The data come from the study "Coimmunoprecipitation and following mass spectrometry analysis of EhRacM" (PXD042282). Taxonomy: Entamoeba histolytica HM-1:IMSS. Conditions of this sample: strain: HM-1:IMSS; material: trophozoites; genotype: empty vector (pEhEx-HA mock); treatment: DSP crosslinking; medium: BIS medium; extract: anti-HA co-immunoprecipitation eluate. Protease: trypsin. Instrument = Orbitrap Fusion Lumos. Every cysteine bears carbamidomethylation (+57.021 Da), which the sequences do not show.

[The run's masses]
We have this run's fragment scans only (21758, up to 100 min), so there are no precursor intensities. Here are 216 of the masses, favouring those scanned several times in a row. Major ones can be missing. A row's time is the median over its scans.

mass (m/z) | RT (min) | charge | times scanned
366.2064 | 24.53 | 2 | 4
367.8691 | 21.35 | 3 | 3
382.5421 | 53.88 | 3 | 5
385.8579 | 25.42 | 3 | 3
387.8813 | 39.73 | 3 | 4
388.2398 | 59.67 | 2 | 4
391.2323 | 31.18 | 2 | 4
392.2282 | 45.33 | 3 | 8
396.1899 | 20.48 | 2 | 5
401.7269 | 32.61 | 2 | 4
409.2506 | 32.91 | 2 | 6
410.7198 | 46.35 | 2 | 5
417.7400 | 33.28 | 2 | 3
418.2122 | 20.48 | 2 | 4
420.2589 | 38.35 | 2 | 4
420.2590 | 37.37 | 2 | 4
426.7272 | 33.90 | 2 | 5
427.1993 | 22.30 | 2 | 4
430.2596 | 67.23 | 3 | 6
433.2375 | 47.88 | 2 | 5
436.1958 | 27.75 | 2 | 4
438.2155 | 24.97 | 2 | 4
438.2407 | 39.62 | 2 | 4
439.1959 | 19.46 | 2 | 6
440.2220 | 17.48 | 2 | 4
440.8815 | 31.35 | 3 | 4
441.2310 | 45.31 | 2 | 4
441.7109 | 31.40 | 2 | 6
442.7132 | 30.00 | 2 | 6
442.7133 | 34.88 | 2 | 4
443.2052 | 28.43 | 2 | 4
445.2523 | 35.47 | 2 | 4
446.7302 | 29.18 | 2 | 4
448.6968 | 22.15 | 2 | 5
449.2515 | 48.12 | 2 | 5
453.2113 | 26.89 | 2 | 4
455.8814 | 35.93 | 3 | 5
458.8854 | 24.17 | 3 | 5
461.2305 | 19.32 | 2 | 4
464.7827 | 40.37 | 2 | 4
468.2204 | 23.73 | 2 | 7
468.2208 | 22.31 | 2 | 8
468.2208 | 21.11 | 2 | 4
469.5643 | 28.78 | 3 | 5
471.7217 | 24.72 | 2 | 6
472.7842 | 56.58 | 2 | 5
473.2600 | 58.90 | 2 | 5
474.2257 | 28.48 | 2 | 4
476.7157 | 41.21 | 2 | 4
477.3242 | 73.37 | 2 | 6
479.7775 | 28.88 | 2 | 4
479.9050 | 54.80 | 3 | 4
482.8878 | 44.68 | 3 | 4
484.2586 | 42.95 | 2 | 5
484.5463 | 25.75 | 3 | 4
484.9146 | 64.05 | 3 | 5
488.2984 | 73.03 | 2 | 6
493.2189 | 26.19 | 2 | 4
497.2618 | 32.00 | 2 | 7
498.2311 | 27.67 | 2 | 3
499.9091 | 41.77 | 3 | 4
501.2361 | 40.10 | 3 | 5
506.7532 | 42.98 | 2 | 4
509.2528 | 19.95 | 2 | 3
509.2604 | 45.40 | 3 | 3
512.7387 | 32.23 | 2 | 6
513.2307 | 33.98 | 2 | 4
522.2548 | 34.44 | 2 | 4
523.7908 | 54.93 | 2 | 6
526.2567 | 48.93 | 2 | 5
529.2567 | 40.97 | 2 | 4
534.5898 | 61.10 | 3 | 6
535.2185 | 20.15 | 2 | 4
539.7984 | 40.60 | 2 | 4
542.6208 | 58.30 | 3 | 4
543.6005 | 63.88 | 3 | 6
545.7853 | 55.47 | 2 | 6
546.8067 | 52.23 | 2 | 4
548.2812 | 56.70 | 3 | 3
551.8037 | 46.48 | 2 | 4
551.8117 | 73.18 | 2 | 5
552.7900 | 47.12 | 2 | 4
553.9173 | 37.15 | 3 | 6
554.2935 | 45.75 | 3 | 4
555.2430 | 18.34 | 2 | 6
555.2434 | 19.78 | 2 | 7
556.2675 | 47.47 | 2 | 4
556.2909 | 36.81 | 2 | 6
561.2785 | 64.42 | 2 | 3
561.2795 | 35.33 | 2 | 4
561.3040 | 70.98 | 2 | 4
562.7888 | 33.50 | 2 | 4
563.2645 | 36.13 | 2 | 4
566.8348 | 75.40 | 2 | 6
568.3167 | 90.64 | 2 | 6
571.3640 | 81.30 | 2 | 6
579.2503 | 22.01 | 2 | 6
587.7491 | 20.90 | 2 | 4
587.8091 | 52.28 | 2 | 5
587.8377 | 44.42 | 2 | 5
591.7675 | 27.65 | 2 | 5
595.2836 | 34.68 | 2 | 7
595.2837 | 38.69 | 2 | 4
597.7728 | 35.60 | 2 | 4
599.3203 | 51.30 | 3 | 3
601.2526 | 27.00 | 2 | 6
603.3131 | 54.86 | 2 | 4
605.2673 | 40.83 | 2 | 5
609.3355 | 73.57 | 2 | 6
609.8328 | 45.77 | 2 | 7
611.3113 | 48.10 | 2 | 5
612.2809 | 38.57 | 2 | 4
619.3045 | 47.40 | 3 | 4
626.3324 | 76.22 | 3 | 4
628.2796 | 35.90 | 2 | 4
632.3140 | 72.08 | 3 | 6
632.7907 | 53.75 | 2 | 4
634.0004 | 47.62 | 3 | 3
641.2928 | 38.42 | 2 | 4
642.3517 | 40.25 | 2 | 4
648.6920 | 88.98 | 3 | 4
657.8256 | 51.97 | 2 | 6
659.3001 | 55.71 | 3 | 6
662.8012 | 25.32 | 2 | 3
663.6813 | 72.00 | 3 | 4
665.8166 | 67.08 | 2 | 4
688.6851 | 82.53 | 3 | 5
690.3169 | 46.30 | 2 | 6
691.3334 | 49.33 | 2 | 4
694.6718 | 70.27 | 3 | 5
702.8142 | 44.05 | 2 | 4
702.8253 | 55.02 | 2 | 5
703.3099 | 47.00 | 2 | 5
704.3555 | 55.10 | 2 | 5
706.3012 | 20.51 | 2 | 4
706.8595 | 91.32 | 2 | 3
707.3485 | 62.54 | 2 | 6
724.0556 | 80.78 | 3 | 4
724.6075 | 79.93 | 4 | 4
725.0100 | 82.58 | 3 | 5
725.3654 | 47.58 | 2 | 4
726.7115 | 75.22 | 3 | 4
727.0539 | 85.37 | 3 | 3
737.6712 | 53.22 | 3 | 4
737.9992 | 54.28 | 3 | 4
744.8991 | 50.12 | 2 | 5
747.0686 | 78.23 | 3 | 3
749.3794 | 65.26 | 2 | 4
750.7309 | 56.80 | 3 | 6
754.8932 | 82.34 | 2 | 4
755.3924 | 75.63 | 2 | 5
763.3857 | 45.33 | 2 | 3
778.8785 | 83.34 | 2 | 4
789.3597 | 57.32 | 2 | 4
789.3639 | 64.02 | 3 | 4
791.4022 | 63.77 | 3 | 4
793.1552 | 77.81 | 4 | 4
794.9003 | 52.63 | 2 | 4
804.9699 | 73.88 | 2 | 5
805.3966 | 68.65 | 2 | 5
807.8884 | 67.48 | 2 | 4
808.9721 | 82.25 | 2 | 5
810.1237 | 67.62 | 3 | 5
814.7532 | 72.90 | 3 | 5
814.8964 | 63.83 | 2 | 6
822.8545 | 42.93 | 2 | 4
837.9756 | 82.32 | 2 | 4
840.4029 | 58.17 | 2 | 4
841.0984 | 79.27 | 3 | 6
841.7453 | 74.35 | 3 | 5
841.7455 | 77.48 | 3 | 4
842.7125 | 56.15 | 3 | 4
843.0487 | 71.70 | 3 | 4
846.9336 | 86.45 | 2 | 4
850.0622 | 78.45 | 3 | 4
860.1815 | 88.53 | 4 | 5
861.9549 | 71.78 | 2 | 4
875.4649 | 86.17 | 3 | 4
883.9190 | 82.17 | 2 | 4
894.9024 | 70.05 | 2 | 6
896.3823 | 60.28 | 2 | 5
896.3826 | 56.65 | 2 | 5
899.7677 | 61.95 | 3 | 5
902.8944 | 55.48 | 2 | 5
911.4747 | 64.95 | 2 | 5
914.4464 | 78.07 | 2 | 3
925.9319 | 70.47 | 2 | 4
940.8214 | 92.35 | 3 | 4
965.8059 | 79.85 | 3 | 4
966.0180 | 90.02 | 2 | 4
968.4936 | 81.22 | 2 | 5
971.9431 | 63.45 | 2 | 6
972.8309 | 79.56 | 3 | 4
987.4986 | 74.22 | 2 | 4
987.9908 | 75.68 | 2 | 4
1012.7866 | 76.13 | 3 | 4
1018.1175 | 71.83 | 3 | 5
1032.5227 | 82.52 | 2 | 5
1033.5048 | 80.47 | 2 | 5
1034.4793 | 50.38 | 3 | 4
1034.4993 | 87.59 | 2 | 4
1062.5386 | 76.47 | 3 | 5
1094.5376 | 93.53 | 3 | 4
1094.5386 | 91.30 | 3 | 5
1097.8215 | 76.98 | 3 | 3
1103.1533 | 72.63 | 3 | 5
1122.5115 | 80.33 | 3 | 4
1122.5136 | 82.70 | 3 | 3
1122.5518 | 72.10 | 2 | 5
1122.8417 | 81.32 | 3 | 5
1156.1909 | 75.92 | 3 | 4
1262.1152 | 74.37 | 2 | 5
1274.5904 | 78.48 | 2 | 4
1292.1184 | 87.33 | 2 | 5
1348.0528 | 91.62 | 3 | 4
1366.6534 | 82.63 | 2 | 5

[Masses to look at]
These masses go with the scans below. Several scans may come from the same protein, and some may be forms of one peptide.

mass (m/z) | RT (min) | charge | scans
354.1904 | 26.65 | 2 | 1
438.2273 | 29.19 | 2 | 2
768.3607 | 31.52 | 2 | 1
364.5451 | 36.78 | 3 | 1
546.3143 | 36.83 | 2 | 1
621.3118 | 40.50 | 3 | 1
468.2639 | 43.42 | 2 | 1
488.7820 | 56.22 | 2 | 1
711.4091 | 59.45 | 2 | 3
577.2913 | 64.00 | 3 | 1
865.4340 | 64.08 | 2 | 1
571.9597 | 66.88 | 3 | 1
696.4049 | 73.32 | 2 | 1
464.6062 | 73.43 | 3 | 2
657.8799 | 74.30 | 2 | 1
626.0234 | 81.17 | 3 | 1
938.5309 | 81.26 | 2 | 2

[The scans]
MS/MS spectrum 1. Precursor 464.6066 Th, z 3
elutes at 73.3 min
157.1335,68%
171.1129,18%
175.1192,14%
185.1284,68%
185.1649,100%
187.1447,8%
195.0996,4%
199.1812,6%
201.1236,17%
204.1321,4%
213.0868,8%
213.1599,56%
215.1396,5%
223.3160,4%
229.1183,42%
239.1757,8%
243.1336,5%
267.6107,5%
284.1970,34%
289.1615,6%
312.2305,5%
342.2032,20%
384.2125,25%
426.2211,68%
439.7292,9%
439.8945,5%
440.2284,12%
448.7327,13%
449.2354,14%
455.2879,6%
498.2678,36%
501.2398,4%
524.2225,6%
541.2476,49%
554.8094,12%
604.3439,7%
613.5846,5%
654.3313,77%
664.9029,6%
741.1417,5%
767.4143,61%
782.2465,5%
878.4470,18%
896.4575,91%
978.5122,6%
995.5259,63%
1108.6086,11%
Ion assignments: 157.1335 (a(2)) | 171.1129 (internal AV) | 175.1192 (y(1)) | 185.1284 (b(2)) | 185.1649 (internal VI-CO) | 201.1236 (internal VE-CO) | 213.1599 (internal VI) | 215.1396 (internal EI-CO) | 229.1183 (internal VE) | 243.1336 (internal EI) | 284.1970 (b(3)) | 289.1615 (y(2)) | 312.2305 (internal VIV) | 342.2032 (internal IVE) | 384.2125 (y(6) 2+) | 426.2211 (y(3)) | 439.7292 (y(7)-H2O 2+) | 448.7327 (y(7) 2+) | 449.2354 (y(7) 2+ isotope) | 455.2879 (internal IVEI) | 498.2678 (y(8) 2+) | 524.2225 (y(4)-NH3) | 541.2476 (y(4)) | 554.8094 (y(9) 2+) | 604.3439 (y(10) 2+) | 654.3313 (y(5)) | 767.4143 (y(6)) | 878.4470 (y(7)-H2O) | 896.4575 (y(7)) | 995.5259 (y(8)) | 1108.6086 (y(9))
Top hit: LAVIVEILDHNR
Estimated confidence: near certain, 99%
From: 60S ribosomal protein L14, putative (EHI_184470, C4M6S2)

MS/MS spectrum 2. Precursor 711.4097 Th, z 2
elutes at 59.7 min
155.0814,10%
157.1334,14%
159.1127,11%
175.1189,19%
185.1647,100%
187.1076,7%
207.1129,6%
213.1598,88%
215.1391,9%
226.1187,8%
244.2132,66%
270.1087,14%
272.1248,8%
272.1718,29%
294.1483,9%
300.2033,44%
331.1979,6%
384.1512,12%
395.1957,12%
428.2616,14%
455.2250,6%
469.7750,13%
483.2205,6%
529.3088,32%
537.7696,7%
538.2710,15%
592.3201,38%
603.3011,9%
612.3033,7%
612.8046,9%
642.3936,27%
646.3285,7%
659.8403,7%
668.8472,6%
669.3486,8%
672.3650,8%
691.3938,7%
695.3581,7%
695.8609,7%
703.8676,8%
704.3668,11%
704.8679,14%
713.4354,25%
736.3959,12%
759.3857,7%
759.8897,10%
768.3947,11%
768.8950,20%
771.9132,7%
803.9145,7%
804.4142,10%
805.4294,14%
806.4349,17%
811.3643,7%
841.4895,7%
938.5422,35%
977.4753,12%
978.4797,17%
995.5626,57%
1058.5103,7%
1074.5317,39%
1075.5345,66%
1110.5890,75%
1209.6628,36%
Ion assignments: 155.0814 (internal GP) | 175.1189 (y(1)) | 185.1647 (a(2)) | 213.1598 (b(2)) | 215.1391 (internal IT) | 226.1187 (internal PQ) | 270.1087 (internal DGP) | 272.1248 (internal VDG) | 272.1718 (y(2)) | 428.2616 (y(4)) | 469.7750 (y(9) 2+) | 529.3088 (y(5)) | 642.3936 (y(6)) | 713.4354 (y(7)) | 841.4895 (y(8)) | 938.5422 (y(9)) | 995.5626 (y(10)) | 1110.5890 (y(11)) | 1209.6628 (y(12))
Top hit: VLVDGPQAITGVPR
Estimated confidence: near certain, 99%
From: 60S ribosomal protein L14, putative (EHI_184470, C4M6S2)

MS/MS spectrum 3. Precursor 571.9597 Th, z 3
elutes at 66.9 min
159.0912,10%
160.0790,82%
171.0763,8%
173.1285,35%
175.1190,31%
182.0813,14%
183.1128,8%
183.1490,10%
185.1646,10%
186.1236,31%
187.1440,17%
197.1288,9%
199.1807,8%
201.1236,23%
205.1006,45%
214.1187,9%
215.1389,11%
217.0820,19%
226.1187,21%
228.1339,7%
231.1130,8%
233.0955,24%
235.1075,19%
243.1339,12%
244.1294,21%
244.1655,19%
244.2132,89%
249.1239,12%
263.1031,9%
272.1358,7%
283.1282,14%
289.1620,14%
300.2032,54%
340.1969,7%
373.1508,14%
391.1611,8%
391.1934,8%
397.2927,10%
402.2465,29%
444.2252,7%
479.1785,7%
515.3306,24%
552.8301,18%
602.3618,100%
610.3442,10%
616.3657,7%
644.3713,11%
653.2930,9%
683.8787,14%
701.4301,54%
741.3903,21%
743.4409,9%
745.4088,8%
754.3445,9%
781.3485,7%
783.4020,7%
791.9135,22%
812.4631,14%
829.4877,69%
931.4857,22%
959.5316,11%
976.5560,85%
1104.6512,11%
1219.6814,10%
Ion assignments: 173.1285 (internal SI-CO) | 175.1190 (y(1)) | 183.1128 (internal SI-H2O) | 201.1236 (internal SI) | 205.1006 (a(2)) | 217.0820 (internal TD) | 228.1339 (internal QV) | 233.0955 (b(2)) | 235.1075 (internal DF-CO) | 244.1294 (internal DK) | 263.1031 (internal DF) | 272.1358 (y(2)-NH3) | 289.1620 (y(2)) | 402.2465 (y(3)) | 479.1785 (internal TDFD) | 515.3306 (y(4)) | 552.8301 (y(9) 2+) | 602.3618 (y(5)) | 610.3442 (y(10) 2+) | 683.8787 (y(11) 2+) | 701.4301 (y(6)) | 741.3903 (y(12) 2+) | 783.4020 (y(13)-NH3 2+) | 791.9135 (y(13) 2+) | 812.4631 (y(7)-NH3) | 829.4877 (y(7)) | 959.5316 (y(8)-NH3) | 976.5560 (y(8)) | 1104.6512 (y(9)) | 1219.6814 (y(10))
Top hit: MTDFDKFQVSIINR
Estimated confidence: near certain, 99%
From: 60S ribosomal protein L14, putative (EHI_184470, C4M6S2)

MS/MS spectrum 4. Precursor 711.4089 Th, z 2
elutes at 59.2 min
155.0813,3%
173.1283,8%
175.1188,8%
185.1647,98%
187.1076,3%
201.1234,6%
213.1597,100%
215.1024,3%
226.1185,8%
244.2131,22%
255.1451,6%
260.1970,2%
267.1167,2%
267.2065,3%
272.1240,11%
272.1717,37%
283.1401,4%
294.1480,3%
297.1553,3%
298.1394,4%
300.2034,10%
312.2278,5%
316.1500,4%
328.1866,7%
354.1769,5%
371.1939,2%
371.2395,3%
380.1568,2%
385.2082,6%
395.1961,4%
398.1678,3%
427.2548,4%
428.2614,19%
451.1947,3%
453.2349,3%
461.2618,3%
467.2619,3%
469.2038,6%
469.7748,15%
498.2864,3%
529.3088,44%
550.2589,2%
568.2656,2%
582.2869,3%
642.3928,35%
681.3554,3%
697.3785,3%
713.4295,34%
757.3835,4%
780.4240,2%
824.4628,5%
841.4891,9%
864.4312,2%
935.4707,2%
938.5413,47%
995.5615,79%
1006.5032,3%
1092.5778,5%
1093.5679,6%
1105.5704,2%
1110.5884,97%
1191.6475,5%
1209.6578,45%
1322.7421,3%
The same precursor as scan 2. Recurring here: that scan's y(6), y(7), y(8), y(9), y(9) 2+, y(10), y(11) and y(12).
Ion assignments: 155.0813 (internal GP) | 175.1188 (y(1)) | 185.1647 (a(2)) | 187.1076 (internal VD-CO) | 213.1597 (b(2)) | 215.1024 (internal VD) | 226.1185 (internal PQ) | 255.1451 (y(2)-NH3) | 272.1240 (internal VDG) | 272.1717 (y(2)) | 283.1401 (internal GPQ) | 297.1553 (internal PQA) | 312.2278 (b(3)) | 328.1866 (internal LVD) | 354.1769 (internal GPQA) | 371.2395 (y(3)) | 385.2082 (internal LVDG) | 398.1678 (internal DGPQ) | 427.2548 (b(4)) | 428.2614 (y(4)) | 461.2618 (y(9)-NH3 2+) | 469.7748 (y(9) 2+) | 498.2864 (y(10) 2+) | 529.3088 (y(5)) | 642.3928 (y(6)) | 713.4295 (y(7)) | 780.4240 (b(8)) | 824.4628 (y(8)-NH3) | 841.4891 (y(8)) | 938.5413 (y(9)) | 995.5615 (y(10)) | 1092.5778 (y(11)-H2O) | 1093.5679 (y(11)-NH3) | 1110.5884 (y(11)) | 1191.6475 (y(12)-H2O) | 1209.6578 (y(12)) | 1322.7421 (y(13))
Top hit: VLVDGPQAITGVPR
Estimated confidence: near certain, 99%
From: 60S ribosomal protein L14, putative (EHI_184470, C4M6S2)

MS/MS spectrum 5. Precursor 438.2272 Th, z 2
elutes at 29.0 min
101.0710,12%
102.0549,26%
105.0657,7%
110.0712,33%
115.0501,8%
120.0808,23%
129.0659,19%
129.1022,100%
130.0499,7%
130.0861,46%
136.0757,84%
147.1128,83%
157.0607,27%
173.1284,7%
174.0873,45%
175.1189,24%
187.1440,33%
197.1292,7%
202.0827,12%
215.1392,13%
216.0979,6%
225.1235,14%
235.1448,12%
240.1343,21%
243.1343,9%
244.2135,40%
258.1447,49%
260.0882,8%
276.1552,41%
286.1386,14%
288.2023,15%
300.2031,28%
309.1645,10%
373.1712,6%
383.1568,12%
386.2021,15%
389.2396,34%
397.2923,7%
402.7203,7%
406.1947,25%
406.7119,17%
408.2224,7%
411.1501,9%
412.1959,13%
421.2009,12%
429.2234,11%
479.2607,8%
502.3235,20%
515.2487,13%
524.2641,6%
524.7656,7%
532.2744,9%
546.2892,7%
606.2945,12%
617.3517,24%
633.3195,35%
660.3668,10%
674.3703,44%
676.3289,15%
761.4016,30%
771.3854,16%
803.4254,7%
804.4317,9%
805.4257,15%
Ion assignments: 102.0549 (imm E) | 129.1022 (y(1)-H2O) | 130.0861 (y(1)-NH3) | 147.1128 (y(1)) | 174.0873 (a(2)) | 202.0827 (b(2)) | 258.1447 (y(2)-H2O) | 260.0882 (internal SGD) | 276.1552 (y(2)) | 286.1386 (internal GDL) | 373.1712 (internal SGDL) | 389.2396 (y(3)) | 429.2234 (prec-H2O 2+) | 502.3235 (y(4)) | 617.3517 (y(5)) | 674.3703 (y(6)) | 761.4016 (y(7))
Top hit: NSGDLIEK
Estimated confidence: near certain, 99%
From: Transmembrane protein (EHI_138950, C4M4I6)

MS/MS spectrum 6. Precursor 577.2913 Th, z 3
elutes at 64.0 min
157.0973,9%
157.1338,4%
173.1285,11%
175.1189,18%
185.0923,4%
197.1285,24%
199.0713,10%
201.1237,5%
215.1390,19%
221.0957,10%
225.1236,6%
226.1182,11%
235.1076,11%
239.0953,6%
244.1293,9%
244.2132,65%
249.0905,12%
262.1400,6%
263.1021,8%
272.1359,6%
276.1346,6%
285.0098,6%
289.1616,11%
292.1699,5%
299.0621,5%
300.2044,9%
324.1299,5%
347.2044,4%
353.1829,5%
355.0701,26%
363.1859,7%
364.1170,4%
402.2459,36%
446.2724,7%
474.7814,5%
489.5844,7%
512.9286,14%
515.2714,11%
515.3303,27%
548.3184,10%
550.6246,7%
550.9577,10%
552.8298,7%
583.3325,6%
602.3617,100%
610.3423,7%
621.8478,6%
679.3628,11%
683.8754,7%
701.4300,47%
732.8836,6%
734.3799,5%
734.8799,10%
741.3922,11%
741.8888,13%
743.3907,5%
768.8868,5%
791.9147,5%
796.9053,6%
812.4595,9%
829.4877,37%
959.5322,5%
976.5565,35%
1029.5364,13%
Against scan 3, this peptide measures about 15.99 Da heavier. Recurring here: that scan's y(6), y(7), y(8), y(9) 2+, y(10) 2+, y(11) 2+, y(12) 2+ and y(13) 2+. Shifted by that mass: that scan's b(2) to 249.0905.
Ion assignments: 173.1285 (internal SI-CO) | 175.1189 (y(1)) | 185.0923 (b(2)-CH4SO) | 201.1237 (internal SI) | 221.0957 (a(2)) | 235.1076 (internal DF-CO) | 244.1293 (internal DK) | 249.0905 (b(2)) | 263.1021 (internal DF) | 272.1359 (y(2)-NH3) | 276.1346 (internal FQ) | 289.1616 (y(2)) | 364.1170 (b(3)) | 402.2459 (y(3)) | 515.3303 (y(4)) | 552.8298 (y(9) 2+) | 602.3617 (y(5)) | 610.3423 (y(10) 2+) | 683.8754 (y(11) 2+) | 701.4300 (y(6)) | 732.8836 (y(12)-NH3 2+) | 741.3922 (y(12) 2+) | 741.8888 (y(12) 2+ isotope) | 791.9147 (y(13) 2+) | 812.4595 (y(7)-NH3) | 829.4877 (y(7)) | 959.5322 (y(8)-NH3) | 976.5565 (y(8))
Top hit: M(ox)TDFDKFQVSIINR
Estimated confidence: near certain, 99%
From: 60S ribosomal protein L14, putative (EHI_184470, C4M6S2)

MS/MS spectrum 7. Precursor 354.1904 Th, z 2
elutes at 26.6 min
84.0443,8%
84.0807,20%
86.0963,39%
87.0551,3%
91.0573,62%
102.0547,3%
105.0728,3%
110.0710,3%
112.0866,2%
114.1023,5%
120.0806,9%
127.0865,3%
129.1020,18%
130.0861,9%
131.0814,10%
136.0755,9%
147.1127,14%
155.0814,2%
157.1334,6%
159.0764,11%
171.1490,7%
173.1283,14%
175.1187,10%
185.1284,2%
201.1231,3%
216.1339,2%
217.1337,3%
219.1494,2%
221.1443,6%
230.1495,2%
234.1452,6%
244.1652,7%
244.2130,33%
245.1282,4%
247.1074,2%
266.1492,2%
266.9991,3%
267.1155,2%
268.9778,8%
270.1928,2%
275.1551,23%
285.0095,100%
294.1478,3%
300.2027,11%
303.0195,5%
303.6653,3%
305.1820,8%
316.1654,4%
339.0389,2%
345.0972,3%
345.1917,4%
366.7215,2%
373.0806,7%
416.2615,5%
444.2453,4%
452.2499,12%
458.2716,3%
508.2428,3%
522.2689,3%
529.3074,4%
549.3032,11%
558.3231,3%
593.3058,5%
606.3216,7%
Ion assignments: 84.0807 (imm K-NH3) | 120.0806 (imm F) | 129.1020 (y(1)-H2O) | 130.0861 (y(1)-NH3) | 131.0814 (a(2)) | 147.1127 (y(1)) | 159.0764 (b(2)) | 216.1339 (y(2)-H2O) | 234.1452 (y(2)) | 266.1492 (y(5)-H2O 2+) | 275.1551 (y(5) 2+) | 303.6653 (y(6) 2+) | 305.1820 (y(3)) | 316.1654 (internal PFA) | 452.2499 (y(4)) | 549.3032 (y(5)) | 606.3216 (y(6))
Top hit: TGPFASK
Estimated confidence: near certain, 99%
From: 60S ribosomal protein L14, putative (EHI_184470, C4M6S2)

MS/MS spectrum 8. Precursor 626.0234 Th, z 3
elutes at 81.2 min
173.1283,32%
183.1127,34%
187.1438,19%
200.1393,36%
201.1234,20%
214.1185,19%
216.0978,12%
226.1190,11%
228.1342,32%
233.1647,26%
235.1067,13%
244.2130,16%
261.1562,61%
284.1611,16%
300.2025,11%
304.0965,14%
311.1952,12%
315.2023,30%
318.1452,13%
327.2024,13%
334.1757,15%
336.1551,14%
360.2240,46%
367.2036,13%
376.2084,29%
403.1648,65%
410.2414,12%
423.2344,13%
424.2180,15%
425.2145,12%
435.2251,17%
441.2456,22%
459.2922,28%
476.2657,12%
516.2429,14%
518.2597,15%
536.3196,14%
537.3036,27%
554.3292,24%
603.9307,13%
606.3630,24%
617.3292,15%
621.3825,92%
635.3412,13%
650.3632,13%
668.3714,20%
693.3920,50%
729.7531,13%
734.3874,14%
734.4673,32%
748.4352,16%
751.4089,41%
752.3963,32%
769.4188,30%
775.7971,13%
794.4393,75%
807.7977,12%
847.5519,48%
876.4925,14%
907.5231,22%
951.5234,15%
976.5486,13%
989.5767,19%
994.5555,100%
Ion assignments: 173.1283 (internal IS-CO) | 183.1127 (internal IS-H2O) | 200.1393 (a(2)) | 201.1234 (internal IS) | 214.1185 (internal VN) | 216.0978 (internal NT) | 228.1342 (b(2)) | 235.1067 (internal SF) | 261.1562 (y(2)) | 318.1452 (internal TSF-H2O) | 327.2024 (b(3)) | 334.1757 (internal SFV) | 336.1551 (internal TSF) | 360.2240 (y(3)) | 423.2344 (b(4)-H2O) | 424.2180 (b(4)-NH3) | 435.2251 (internal TSFV) | 441.2456 (b(4)) | 459.2922 (y(4)) | 536.3196 (b(5)-H2O) | 537.3036 (b(5)-NH3) | 554.3292 (b(5)) | 606.3630 (y(5)) | 650.3632 (b(6)-H2O) | 668.3714 (b(6)) | 693.3920 (y(6)) | 751.4089 (b(7)-H2O) | 752.3963 (b(7)-NH3) | 769.4188 (b(7)) | 794.4393 (y(7)) | 907.5231 (y(8)) | 951.5234 (b(9)-H2O) | 976.5486 (y(9)-H2O) | 994.5555 (y(9))
Top hit: QVVNLNTISLTSFVVNK
Estimated confidence: near certain, 99%
From: 60S ribosomal protein L14, putative (EHI_184470, C4M6S2)

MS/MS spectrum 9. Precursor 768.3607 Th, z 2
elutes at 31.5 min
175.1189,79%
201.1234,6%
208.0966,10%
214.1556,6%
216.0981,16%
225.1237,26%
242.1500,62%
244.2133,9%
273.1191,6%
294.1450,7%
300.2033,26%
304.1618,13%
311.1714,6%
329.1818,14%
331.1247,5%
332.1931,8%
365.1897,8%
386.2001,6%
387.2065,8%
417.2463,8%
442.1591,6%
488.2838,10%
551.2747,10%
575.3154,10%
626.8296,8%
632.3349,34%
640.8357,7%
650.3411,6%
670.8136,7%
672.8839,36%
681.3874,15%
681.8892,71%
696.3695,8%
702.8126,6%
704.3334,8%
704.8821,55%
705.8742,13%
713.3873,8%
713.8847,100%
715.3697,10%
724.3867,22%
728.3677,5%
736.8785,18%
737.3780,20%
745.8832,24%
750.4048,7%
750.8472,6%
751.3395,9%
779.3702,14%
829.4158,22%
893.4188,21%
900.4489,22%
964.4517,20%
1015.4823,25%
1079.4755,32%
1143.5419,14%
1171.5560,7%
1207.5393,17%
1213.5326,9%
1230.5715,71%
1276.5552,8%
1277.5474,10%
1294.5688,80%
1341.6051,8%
Ion assignments: 175.1189 (y(1)) | 214.1556 (a(2)) | 216.0981 (internal GSA) | 225.1237 (b(2)-NH3) | 242.1500 (b(2)) | 304.1618 (y(2)) | 311.1714 (b(3)-H2O) | 329.1818 (b(3)) | 331.1247 (internal SQD) | 417.2463 (y(3)) | 488.2838 (y(4)) | 575.3154 (y(5)) | 632.3349 (y(6)) | 702.8126 (y(13)-H2O 2+) | 715.3697 (y(7)-CH4SO) | 779.3702 (y(7)) | 829.4158 (y(8)-CH4SO) | 893.4188 (y(8)) | 900.4489 (y(9)-CH4SO) | 964.4517 (y(9)) | 1015.4823 (y(10)-CH4SO) | 1079.4755 (y(10)) | 1143.5419 (y(11)-CH4SO) | 1207.5393 (y(11)) | 1230.5715 (y(12)-CH4SO) | 1276.5552 (y(12)-H2O) | 1277.5474 (y(12)-NH3) | 1294.5688 (y(12))
Top hit: LQSQDANM(ox)GSALER
Estimated confidence: near certain, 99%
From: Uncharacterized protein (EHI_122900, C4M5M1)

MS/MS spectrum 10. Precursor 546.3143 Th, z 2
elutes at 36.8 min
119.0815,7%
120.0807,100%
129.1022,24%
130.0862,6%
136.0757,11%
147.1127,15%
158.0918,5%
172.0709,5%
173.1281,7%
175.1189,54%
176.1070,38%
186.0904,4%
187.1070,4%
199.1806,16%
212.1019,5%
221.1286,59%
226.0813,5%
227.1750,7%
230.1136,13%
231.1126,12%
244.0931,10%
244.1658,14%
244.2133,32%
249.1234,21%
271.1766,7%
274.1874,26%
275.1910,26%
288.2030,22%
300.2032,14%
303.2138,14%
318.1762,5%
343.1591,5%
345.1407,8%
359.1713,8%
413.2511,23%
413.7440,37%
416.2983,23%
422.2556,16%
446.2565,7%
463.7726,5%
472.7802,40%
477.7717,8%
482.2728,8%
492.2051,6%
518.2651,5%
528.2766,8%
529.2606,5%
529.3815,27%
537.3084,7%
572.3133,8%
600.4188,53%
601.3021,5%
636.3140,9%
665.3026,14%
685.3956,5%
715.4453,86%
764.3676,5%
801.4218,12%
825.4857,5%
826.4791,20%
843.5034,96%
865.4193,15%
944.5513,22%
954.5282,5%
Ion assignments: 120.0807 (imm F) | 158.0918 (y(1)-NH3) | 175.1189 (y(1)) | 199.1806 (internal II-CO) | 212.1019 (internal TQ-H2O) | 221.1286 (a(2)) | 227.1750 (internal II) | 230.1136 (internal TQ) | 231.1126 (b(2)-H2O) | 244.0931 (internal QD) | 249.1234 (b(2)) | 303.2138 (y(2)) | 345.1407 (internal TQD) | 359.1713 (b(3)-H2O) | 413.2511 (y(7)-H2O 2+) | 413.7440 (y(7)-NH3 2+) | 416.2983 (y(3)) | 422.2556 (y(7) 2+) | 463.7726 (y(8)-H2O 2+) | 472.7802 (y(8) 2+) | 492.2051 (b(4)) | 529.3815 (y(4)) | 537.3084 (prec-H2O 2+) | 600.4188 (y(5)) | 715.4453 (y(6)) | 825.4857 (y(7)-H2O) | 826.4791 (y(7)-NH3) | 843.5034 (y(7)) | 944.5513 (y(8))
Top hit: FTQDAIIKR
Estimated confidence: near certain, 99%
From: 60S ribosomal protein L14, putative (EHI_184470, C4M6S2)

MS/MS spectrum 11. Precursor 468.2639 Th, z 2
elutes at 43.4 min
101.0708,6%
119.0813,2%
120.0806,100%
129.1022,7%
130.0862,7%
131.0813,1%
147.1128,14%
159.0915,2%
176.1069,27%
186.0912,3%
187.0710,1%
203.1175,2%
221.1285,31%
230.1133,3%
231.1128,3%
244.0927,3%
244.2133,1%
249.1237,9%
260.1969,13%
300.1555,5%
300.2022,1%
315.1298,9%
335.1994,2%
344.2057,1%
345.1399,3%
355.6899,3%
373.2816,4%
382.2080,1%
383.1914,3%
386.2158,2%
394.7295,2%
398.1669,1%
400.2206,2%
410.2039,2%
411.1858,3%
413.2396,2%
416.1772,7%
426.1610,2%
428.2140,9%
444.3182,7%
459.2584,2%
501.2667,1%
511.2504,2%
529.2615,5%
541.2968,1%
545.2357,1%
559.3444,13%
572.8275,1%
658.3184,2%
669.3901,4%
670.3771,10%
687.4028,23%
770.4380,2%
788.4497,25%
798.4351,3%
Against scan 10, the neutral mass is about 156.10 Da lighter. Shared peaks include that scan's b(2). Shifted by that mass: that scan's y(2) to 147.1128 (y(1) here), y(3) to 260.1969 (y(2) here), y(4) to 373.2816 (y(3) here), y(5) to 444.3182 (y(4) here), y(6) to 559.3444 (y(5) here).
Ion assignments: 101.0708 (imm Q) | 120.0806 (imm F) | 129.1022 (y(1)-H2O) | 130.0862 (y(1)-NH3) | 147.1128 (y(1)) | 187.0710 (internal DA) | 221.1285 (a(2)) | 230.1133 (internal TQ) | 231.1128 (b(2)-H2O) | 244.0927 (internal QD) | 249.1237 (b(2)) | 260.1969 (y(2)) | 300.1555 (internal DAI) | 315.1298 (internal QDA) | 335.1994 (y(6)-H2O 2+) | 344.2057 (y(6) 2+) | 345.1399 (internal TQD) | 373.2816 (y(3)) | 386.2158 (y(7)-NH3 2+) | 394.7295 (y(7) 2+) | 413.2396 (internal DAII) | 416.1772 (internal TQDA) | 428.2140 (internal QDAI) | 444.3182 (y(4)) | 459.2584 (prec-H2O 2+) | 545.2357 (b(5)-H2O) | 559.3444 (y(5)) | 658.3184 (b(6)-H2O) | 669.3901 (y(6)-H2O) | 670.3771 (y(6)-NH3) | 687.4028 (y(6)) | 770.4380 (y(7)-H2O) | 788.4497 (y(7))
Top hit: FTQDAIIK
Estimated confidence: near certain, 99%
From: 60S ribosomal protein L14, putative (EHI_184470, C4M6S2)

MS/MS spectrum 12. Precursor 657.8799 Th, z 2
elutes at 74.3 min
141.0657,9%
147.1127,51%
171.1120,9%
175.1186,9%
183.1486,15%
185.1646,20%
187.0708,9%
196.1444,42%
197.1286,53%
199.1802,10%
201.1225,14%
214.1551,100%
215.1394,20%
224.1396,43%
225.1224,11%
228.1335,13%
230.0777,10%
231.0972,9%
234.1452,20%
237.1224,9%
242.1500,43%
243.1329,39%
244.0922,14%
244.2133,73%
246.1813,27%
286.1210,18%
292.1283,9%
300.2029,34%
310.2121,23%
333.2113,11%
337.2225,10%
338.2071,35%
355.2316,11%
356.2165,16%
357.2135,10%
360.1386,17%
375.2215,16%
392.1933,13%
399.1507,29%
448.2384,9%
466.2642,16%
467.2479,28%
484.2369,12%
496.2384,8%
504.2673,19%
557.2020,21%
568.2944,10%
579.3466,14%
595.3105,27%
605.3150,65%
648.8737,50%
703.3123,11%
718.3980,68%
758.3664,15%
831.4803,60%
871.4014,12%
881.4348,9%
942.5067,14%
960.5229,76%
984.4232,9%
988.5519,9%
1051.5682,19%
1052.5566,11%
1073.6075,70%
Ion assignments: 147.1127 (y(1)) | 197.1286 (internal IT-H2O) | 214.1551 (a(2)) | 215.1394 (internal IT) | 224.1396 (b(2)-H2O) | 225.1224 (b(2)-NH3) | 231.0972 (internal TE) | 242.1500 (b(2)) | 243.1329 (internal IE) | 246.1813 (y(2)) | 337.2225 (b(3)-H2O) | 338.2071 (b(3)-NH3) | 355.2316 (b(3)) | 356.2165 (internal LIE) | 357.2135 (y(3)-H2O) | 360.1386 (internal TEE) | 375.2215 (y(3)) | 466.2642 (b(4)-H2O) | 467.2479 (b(4)-NH3) | 504.2673 (y(4)) | 579.3466 (b(5)-H2O) | 605.3150 (y(5)) | 648.8737 (prec-H2O 2+) | 718.3980 (y(6)) | 831.4803 (y(7)) | 942.5067 (y(8)-H2O) | 960.5229 (y(8)) | 1051.5682 (b(9)-H2O) | 1052.5566 (b(9)-NH3) | 1073.6075 (y(9))
Top hit: QLIELITEEVK
Estimated confidence: near certain, 99%
From: Uncharacterized protein (EHI_091120, C4M7P8)

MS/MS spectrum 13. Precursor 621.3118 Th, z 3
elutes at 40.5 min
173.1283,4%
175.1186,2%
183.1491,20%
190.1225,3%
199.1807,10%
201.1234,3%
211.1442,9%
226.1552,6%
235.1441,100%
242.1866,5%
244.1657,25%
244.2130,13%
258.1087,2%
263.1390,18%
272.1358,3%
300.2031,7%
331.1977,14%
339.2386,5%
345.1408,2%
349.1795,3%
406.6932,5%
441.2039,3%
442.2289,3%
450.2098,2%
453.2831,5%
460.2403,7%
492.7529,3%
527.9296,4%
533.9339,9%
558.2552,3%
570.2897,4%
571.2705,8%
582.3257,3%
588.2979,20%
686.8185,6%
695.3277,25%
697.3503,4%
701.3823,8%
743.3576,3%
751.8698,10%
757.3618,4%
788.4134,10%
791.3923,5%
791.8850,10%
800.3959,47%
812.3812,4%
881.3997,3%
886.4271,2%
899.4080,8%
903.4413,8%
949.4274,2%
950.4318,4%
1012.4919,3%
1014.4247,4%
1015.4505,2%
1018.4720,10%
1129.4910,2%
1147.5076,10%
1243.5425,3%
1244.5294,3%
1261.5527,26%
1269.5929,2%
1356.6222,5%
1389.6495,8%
Ion assignments: 173.1283 (internal SI-CO) | 183.1491 (internal PL-CO) | 201.1234 (internal SI) | 211.1442 (internal PL) | 226.1552 (y(2)-H2O) | 235.1441 (a(2)) | 242.1866 (internal LK) | 244.1657 (y(2)) | 258.1087 (internal QE) | 263.1390 (b(2)) | 331.1977 (y(3)) | 339.2386 (internal PLK) | 345.1408 (internal QES) | 442.2289 (y(4)-H2O) | 453.2831 (internal PLKN) | 460.2403 (y(4)) | 533.9339 (y(14) 3+) | 570.2897 (y(5)-H2O) | 571.2705 (y(5)-NH3) | 582.3257 (internal PLKNE) | 588.2979 (y(5)) | 686.8185 (y(12)-NH3 2+) | 695.3277 (y(12) 2+) | 697.3503 (internal PLKNED) | 701.3823 (y(6)) | 743.3576 (y(13)-NH3 2+) | 751.8698 (y(13) 2+) | 757.3618 (b(13)-H2O 2+) | 788.4134 (y(7)) | 791.3923 (y(14)-H2O 2+) | 791.8850 (y(14)-NH3 2+) | 800.3959 (y(14) 2+) | 903.4413 (y(8)) | 1018.4720 (y(9)) | 1129.4910 (y(10)-H2O) | 1147.5076 (y(10)) | 1243.5425 (y(11)-H2O) | 1244.5294 (y(11)-NH3) | 1261.5527 (y(11)) | 1389.6495 (y(12))
Top hit: YVPLKNEDDSIQESPK
Estimated confidence: near certain, 99%
From: Transmembrane protein (EHI_138950, C4M4I6)

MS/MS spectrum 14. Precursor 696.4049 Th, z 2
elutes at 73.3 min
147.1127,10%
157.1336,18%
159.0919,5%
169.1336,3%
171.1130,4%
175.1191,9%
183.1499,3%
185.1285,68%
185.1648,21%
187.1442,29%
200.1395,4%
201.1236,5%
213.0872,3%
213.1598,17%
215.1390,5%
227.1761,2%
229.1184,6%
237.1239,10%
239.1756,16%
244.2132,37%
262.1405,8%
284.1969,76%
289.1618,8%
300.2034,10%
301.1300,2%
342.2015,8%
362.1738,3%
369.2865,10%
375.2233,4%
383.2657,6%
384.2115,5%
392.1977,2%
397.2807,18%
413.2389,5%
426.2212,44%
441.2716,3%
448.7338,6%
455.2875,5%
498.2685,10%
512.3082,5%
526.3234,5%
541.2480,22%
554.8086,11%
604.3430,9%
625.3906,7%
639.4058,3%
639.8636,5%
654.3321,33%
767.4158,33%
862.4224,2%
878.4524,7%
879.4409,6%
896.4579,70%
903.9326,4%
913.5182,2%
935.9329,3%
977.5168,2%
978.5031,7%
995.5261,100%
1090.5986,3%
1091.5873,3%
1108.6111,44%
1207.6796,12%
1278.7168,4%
Same neutral mass as scan 1, in a different charge state and at about the same time. The peaks in common include that scan's y(6) 2+, y(7), y(7) 2+, y(8), y(8) 2+, y(9), y(9) 2+ and y(10) 2+.
Ion assignments: 157.1336 (a(2)) | 171.1130 (internal AV) | 175.1191 (y(1)) | 185.1285 (b(2)) | 185.1648 (internal VI-CO) | 201.1236 (internal VE-CO) | 213.1598 (internal VI) | 227.1761 (internal IL) | 229.1184 (internal VE) | 284.1969 (b(3)) | 289.1618 (y(2)) | 342.2015 (internal IVE) | 369.2865 (a(4)) | 383.2657 (internal AVIV) | 384.2115 (y(6) 2+) | 397.2807 (b(4)) | 426.2212 (y(3)) | 441.2716 (internal VIVE) | 448.7338 (y(7) 2+) | 455.2875 (internal IVEI) | 498.2685 (y(8) 2+) | 541.2480 (y(4)) | 554.8086 (y(9) 2+) | 604.3430 (y(10) 2+) | 625.3906 (b(6)) | 639.8636 (y(11) 2+) | 654.3321 (y(5)) | 767.4158 (y(6)) | 878.4524 (y(7)-H2O) | 896.4579 (y(7)) | 977.5168 (y(8)-H2O) | 978.5031 (y(8)-NH3) | 995.5261 (y(8)) | 1090.5986 (y(9)-H2O) | 1091.5873 (y(9)-NH3) | 1108.6111 (y(9)) | 1207.6796 (y(10)) | 1278.7168 (y(11))
Top hit: LAVIVEILDHNR
Estimated confidence: near certain, 99%
From: 60S ribosomal protein L14, putative (EHI_184470, C4M6S2)

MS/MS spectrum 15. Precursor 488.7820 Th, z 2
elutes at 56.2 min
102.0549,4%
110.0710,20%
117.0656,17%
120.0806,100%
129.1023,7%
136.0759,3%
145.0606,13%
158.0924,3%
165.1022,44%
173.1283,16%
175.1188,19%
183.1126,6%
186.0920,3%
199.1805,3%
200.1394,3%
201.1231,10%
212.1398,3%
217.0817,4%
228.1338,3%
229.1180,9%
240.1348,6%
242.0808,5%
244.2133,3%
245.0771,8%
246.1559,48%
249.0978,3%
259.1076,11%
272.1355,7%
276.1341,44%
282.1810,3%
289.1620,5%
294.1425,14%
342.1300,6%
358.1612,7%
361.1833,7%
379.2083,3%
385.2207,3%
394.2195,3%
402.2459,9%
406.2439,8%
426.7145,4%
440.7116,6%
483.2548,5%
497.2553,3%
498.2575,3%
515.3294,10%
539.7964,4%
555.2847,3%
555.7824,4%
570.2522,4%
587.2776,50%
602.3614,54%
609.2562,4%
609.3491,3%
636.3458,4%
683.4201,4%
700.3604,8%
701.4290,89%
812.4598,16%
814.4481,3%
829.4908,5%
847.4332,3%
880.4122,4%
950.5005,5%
Compared with scan 3, this peptide measures about 737.31 Da lighter. Shared peaks include that scan's y(1), y(2), y(3), y(4), y(5), y(6) and y(7).
Ion assignments: 120.0806 (imm F) | 158.0924 (y(1)-NH3) | 173.1283 (internal SI-CO) | 175.1188 (y(1)) | 183.1126 (internal SI-H2O) | 200.1394 (internal QV-CO) | 201.1231 (internal SI) | 228.1338 (internal QV) | 259.1076 (b(2)-NH3) | 272.1355 (y(2)-NH3) | 276.1341 (b(2)) | 289.1620 (y(2)) | 385.2207 (y(3)-NH3) | 402.2459 (y(3)) | 406.2439 (y(7)-H2O 2+) | 515.3294 (y(4)) | 602.3614 (y(5)) | 683.4201 (y(6)-H2O) | 701.4290 (y(6)) | 812.4598 (y(7)-NH3) | 829.4908 (y(7))
Top hit: FQVSIINR
Estimated confidence: near certain, 99%
From: 60S ribosomal protein L14, putative (EHI_184470, C4M6S2)
Apparently also in the isolation window: GSLDEIEKQHLIPEDAR/4 at m/z 488.25, with 145.0606 (b(2)) | 246.1559 (y(2)) | 361.1833 (y(3)) | 587.2776 (y(5)) | 700.3604 (y(6)) | 950.5005 (y(8))

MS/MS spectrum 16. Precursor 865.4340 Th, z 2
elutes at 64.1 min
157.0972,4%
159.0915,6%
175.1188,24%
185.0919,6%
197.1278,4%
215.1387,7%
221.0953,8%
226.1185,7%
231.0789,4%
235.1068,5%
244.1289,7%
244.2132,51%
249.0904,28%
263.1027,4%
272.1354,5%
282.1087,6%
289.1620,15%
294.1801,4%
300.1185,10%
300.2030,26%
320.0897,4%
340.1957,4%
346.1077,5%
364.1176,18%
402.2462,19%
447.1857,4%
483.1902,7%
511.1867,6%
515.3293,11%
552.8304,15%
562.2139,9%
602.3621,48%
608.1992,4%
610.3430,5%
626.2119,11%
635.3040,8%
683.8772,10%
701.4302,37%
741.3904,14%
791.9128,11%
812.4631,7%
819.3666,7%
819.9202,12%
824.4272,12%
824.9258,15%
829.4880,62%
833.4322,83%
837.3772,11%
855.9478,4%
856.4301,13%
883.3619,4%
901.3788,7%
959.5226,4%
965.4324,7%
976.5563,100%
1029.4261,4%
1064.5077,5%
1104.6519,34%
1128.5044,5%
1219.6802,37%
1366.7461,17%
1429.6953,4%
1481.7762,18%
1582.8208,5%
The same neutral mass as scan 6, at another charge and at about the same time. Recurring here: that scan's y(6), y(7), y(8), y(9) 2+, y(10) 2+, y(11) 2+, y(12) 2+ and y(13) 2+.
Ion assignments: 175.1188 (y(1)) | 185.0919 (b(2)-CH4SO) | 221.0953 (a(2)) | 231.0789 (b(2)-H2O) | 235.1068 (internal DF-CO) | 244.1289 (internal DK) | 249.0904 (b(2)) | 263.1027 (internal DF) | 272.1354 (y(2)-NH3) | 289.1620 (y(2)) | 300.1185 (b(3)-CH4SO) | 346.1077 (b(3)-H2O) | 364.1176 (b(3)) | 402.2462 (y(3)) | 447.1857 (b(4)-CH4SO) | 483.1902 (a(4)) | 511.1867 (b(4)) | 515.3293 (y(4)) | 552.8304 (y(9) 2+) | 562.2139 (b(5)-CH4SO) | 602.3621 (y(5)) | 608.1992 (b(5)-H2O) | 610.3430 (y(10) 2+) | 626.2119 (b(5)) | 683.8772 (y(11) 2+) | 701.4302 (y(6)) | 741.3904 (y(12) 2+) | 791.9128 (y(13) 2+) | 812.4631 (y(7)-NH3) | 829.4880 (y(7)) | 833.4322 (prec-CH4SO 2+) | 837.3772 (b(7)-CH4SO) | 856.4301 (prec-H2O 2+) | 883.3619 (b(7)-H2O) | 901.3788 (b(7)) | 959.5226 (y(8)-NH3) | 965.4324 (b(8)-CH4SO) | 976.5563 (y(8)) | 1029.4261 (b(8)) | 1064.5077 (b(9)-CH4SO) | 1104.6519 (y(9)) | 1128.5044 (b(9)) | 1219.6802 (y(10)) | 1366.7461 (y(11)) | 1481.7762 (y(12)) | 1582.8208 (y(13))
Top hit: M(ox)TDFDKFQVSIINR
Estimated confidence: near certain, 99%
From: 60S ribosomal protein L14, putative (EHI_184470, C4M6S2)

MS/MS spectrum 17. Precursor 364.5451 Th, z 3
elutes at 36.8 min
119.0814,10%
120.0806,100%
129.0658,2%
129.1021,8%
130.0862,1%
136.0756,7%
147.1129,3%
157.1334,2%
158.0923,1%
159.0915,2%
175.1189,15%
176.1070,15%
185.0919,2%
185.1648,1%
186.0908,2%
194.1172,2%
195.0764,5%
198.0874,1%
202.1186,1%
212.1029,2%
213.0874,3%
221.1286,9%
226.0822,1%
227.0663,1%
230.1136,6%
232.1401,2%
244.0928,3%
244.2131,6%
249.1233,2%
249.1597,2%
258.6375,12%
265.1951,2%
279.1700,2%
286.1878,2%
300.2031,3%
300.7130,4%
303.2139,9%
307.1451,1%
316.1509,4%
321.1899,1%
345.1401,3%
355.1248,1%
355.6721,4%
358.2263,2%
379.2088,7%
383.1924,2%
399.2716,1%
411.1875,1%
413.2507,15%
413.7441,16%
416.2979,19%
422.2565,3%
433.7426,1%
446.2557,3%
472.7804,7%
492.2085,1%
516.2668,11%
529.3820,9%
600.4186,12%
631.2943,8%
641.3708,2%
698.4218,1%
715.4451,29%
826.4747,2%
Same neutral mass as scan 10, at another charge and at about the same time. Recurring here: scan 10's y(1), y(2), y(3), y(4), y(5), y(6), y(7) 2+ and y(8) 2+.
Ion assignments: 120.0806 (imm F) | 158.0923 (y(1)-NH3) | 175.1189 (y(1)) | 202.1186 (internal TQ-CO) | 212.1029 (internal TQ-H2O) | 221.1286 (a(2)) | 230.1136 (internal TQ) | 244.0928 (internal QD) | 249.1233 (b(2)) | 265.1951 (y(4) 2+) | 286.1878 (y(2)-NH3) | 300.7130 (y(5) 2+) | 303.2139 (y(2)) | 345.1401 (internal TQD) | 358.2263 (y(6) 2+) | 399.2716 (y(3)-NH3) | 413.2507 (y(7)-H2O 2+) | 413.7441 (y(7)-NH3 2+) | 416.2979 (y(3)) | 422.2565 (y(7) 2+) | 472.7804 (y(8) 2+) | 492.2085 (b(4)) | 529.3820 (y(4)) | 600.4186 (y(5)) | 698.4218 (y(6)-NH3) | 715.4451 (y(6)) | 826.4747 (y(7)-NH3)
Top hit: FTQDAIIKR
Estimated confidence: near certain, 99%
From: 60S ribosomal protein L14, putative (EHI_184470, C4M6S2)

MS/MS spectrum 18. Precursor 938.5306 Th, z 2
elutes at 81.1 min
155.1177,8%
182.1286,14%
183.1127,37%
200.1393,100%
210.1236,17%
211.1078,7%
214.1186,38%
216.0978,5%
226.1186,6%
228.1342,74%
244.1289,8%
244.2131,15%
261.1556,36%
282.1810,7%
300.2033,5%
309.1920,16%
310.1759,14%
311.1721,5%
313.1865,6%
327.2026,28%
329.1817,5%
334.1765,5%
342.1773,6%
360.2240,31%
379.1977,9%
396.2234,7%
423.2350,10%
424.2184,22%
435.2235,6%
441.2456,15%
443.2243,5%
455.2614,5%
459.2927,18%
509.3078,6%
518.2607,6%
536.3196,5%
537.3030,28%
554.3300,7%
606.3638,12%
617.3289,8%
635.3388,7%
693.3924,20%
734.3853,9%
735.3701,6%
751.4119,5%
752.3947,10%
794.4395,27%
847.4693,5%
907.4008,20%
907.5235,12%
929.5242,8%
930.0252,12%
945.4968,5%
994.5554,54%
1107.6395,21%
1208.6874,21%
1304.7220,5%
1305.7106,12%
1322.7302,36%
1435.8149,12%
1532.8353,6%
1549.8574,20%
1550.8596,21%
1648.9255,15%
The same neutral mass as scan 8, at another charge and at about the same time. The peaks in common include scan 8's y(2), y(3), y(4), y(5), y(6), y(7), y(8) and y(9).
Ion assignments: 200.1393 (a(2)) | 210.1236 (b(2)-H2O) | 211.1078 (b(2)-NH3) | 214.1186 (internal VN) | 216.0978 (internal NT) | 228.1342 (b(2)) | 244.1289 (y(2)-NH3) | 261.1556 (y(2)) | 309.1920 (b(3)-H2O) | 310.1759 (b(3)-NH3) | 311.1721 (internal LNT-H2O) | 313.1865 (internal VVN) | 327.2026 (b(3)) | 329.1817 (internal LNT) | 334.1765 (internal SFV) | 342.1773 (internal NLN) | 360.2240 (y(3)) | 423.2350 (b(4)-H2O) | 424.2184 (b(4)-NH3) | 435.2235 (internal TSFV) | 441.2456 (b(4)) | 443.2243 (internal NLNT) | 459.2927 (y(4)) | 536.3196 (b(5)-H2O) | 537.3030 (b(5)-NH3) | 554.3300 (b(5)) | 606.3638 (y(5)) | 693.3924 (y(6)) | 751.4119 (b(7)-H2O) | 752.3947 (b(7)-NH3) | 794.4395 (y(7)) | 907.5235 (y(8)) | 929.5242 (prec-H2O 2+) | 930.0252 (prec-NH3 2+) | 994.5554 (y(9)) | 1107.6395 (y(10)) | 1208.6874 (y(11)) | 1304.7220 (y(12)-H2O) | 1305.7106 (y(12)-NH3) | 1322.7302 (y(12)) | 1435.8149 (y(13)) | 1532.8353 (y(14)-NH3) | 1549.8574 (y(14)) | 1550.8596 (y(14) isotope) | 1648.9255 (y(15))
Top hit: QVVNLNTISLTSFVVNK
Estimated confidence: near certain, 99%
From: 60S ribosomal protein L14, putative (EHI_184470, C4M6S2)

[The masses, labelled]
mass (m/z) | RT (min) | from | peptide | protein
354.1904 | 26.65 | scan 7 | TGPFASK | 60S ribosomal protein L14, putative (C4M6S2)
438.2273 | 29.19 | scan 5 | NSGDLIEK | Transmembrane protein (C4M4I6)
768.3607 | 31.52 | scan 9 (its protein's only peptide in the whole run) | LQSQDANM(ox)GSALER | Uncharacterized protein (C4M5M1) (rests on one peptide)
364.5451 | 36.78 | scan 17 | FTQDAIIKR | 60S ribosomal protein L14, putative (C4M6S2)
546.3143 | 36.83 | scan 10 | FTQDAIIKR | 60S ribosomal protein L14, putative (C4M6S2)
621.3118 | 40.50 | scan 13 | YVPLKNEDDSIQESPK | Transmembrane protein (C4M4I6)
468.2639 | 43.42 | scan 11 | FTQDAIIK | 60S ribosomal protein L14, putative (C4M6S2)
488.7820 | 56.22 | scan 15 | FQVSIINR | 60S ribosomal protein L14, putative (C4M6S2)
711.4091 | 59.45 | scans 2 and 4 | VLVDGPQAITGVPR | 60S ribosomal protein L14, putative (C4M6S2)
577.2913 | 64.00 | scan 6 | M(ox)TDFDKFQVSIINR | 60S ribosomal protein L14, putative (C4M6S2)
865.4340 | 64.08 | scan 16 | M(ox)TDFDKFQVSIINR | 60S ribosomal protein L14, putative (C4M6S2)
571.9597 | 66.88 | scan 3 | MTDFDKFQVSIINR | 60S ribosomal protein L14, putative (C4M6S2)
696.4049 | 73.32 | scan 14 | LAVIVEILDHNR | 60S ribosomal protein L14, putative (C4M6S2)
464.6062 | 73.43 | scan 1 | LAVIVEILDHNR | 60S ribosomal protein L14, putative (C4M6S2)
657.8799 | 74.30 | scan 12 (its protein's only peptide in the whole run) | QLIELITEEVK | Uncharacterized protein (C4M7P8) (rests on one peptide)
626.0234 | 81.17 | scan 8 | QVVNLNTISLTSFVVNK | 60S ribosomal protein L14, putative (C4M6S2)
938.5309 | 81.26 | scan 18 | QVVNLNTISLTSFVVNK | 60S ribosomal protein L14, putative (C4M6S2)

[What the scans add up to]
- Scans 1, 2, 3, 4, 6, 7, 8, 10, 11, 14, 15, 16, 17 and 18: 8 peptides of 60S ribosomal protein L14, putative (EHI_184470, C4M6S2). These scans cover residues 17-66, 80-88 and 107-120 of its 135 residues.
- Scans 5 and 13: 2 peptides of Transmembrane protein (EHI_138950, C4M4I6). These scans cover residues 5-20 and 93-100 of its 127 residues.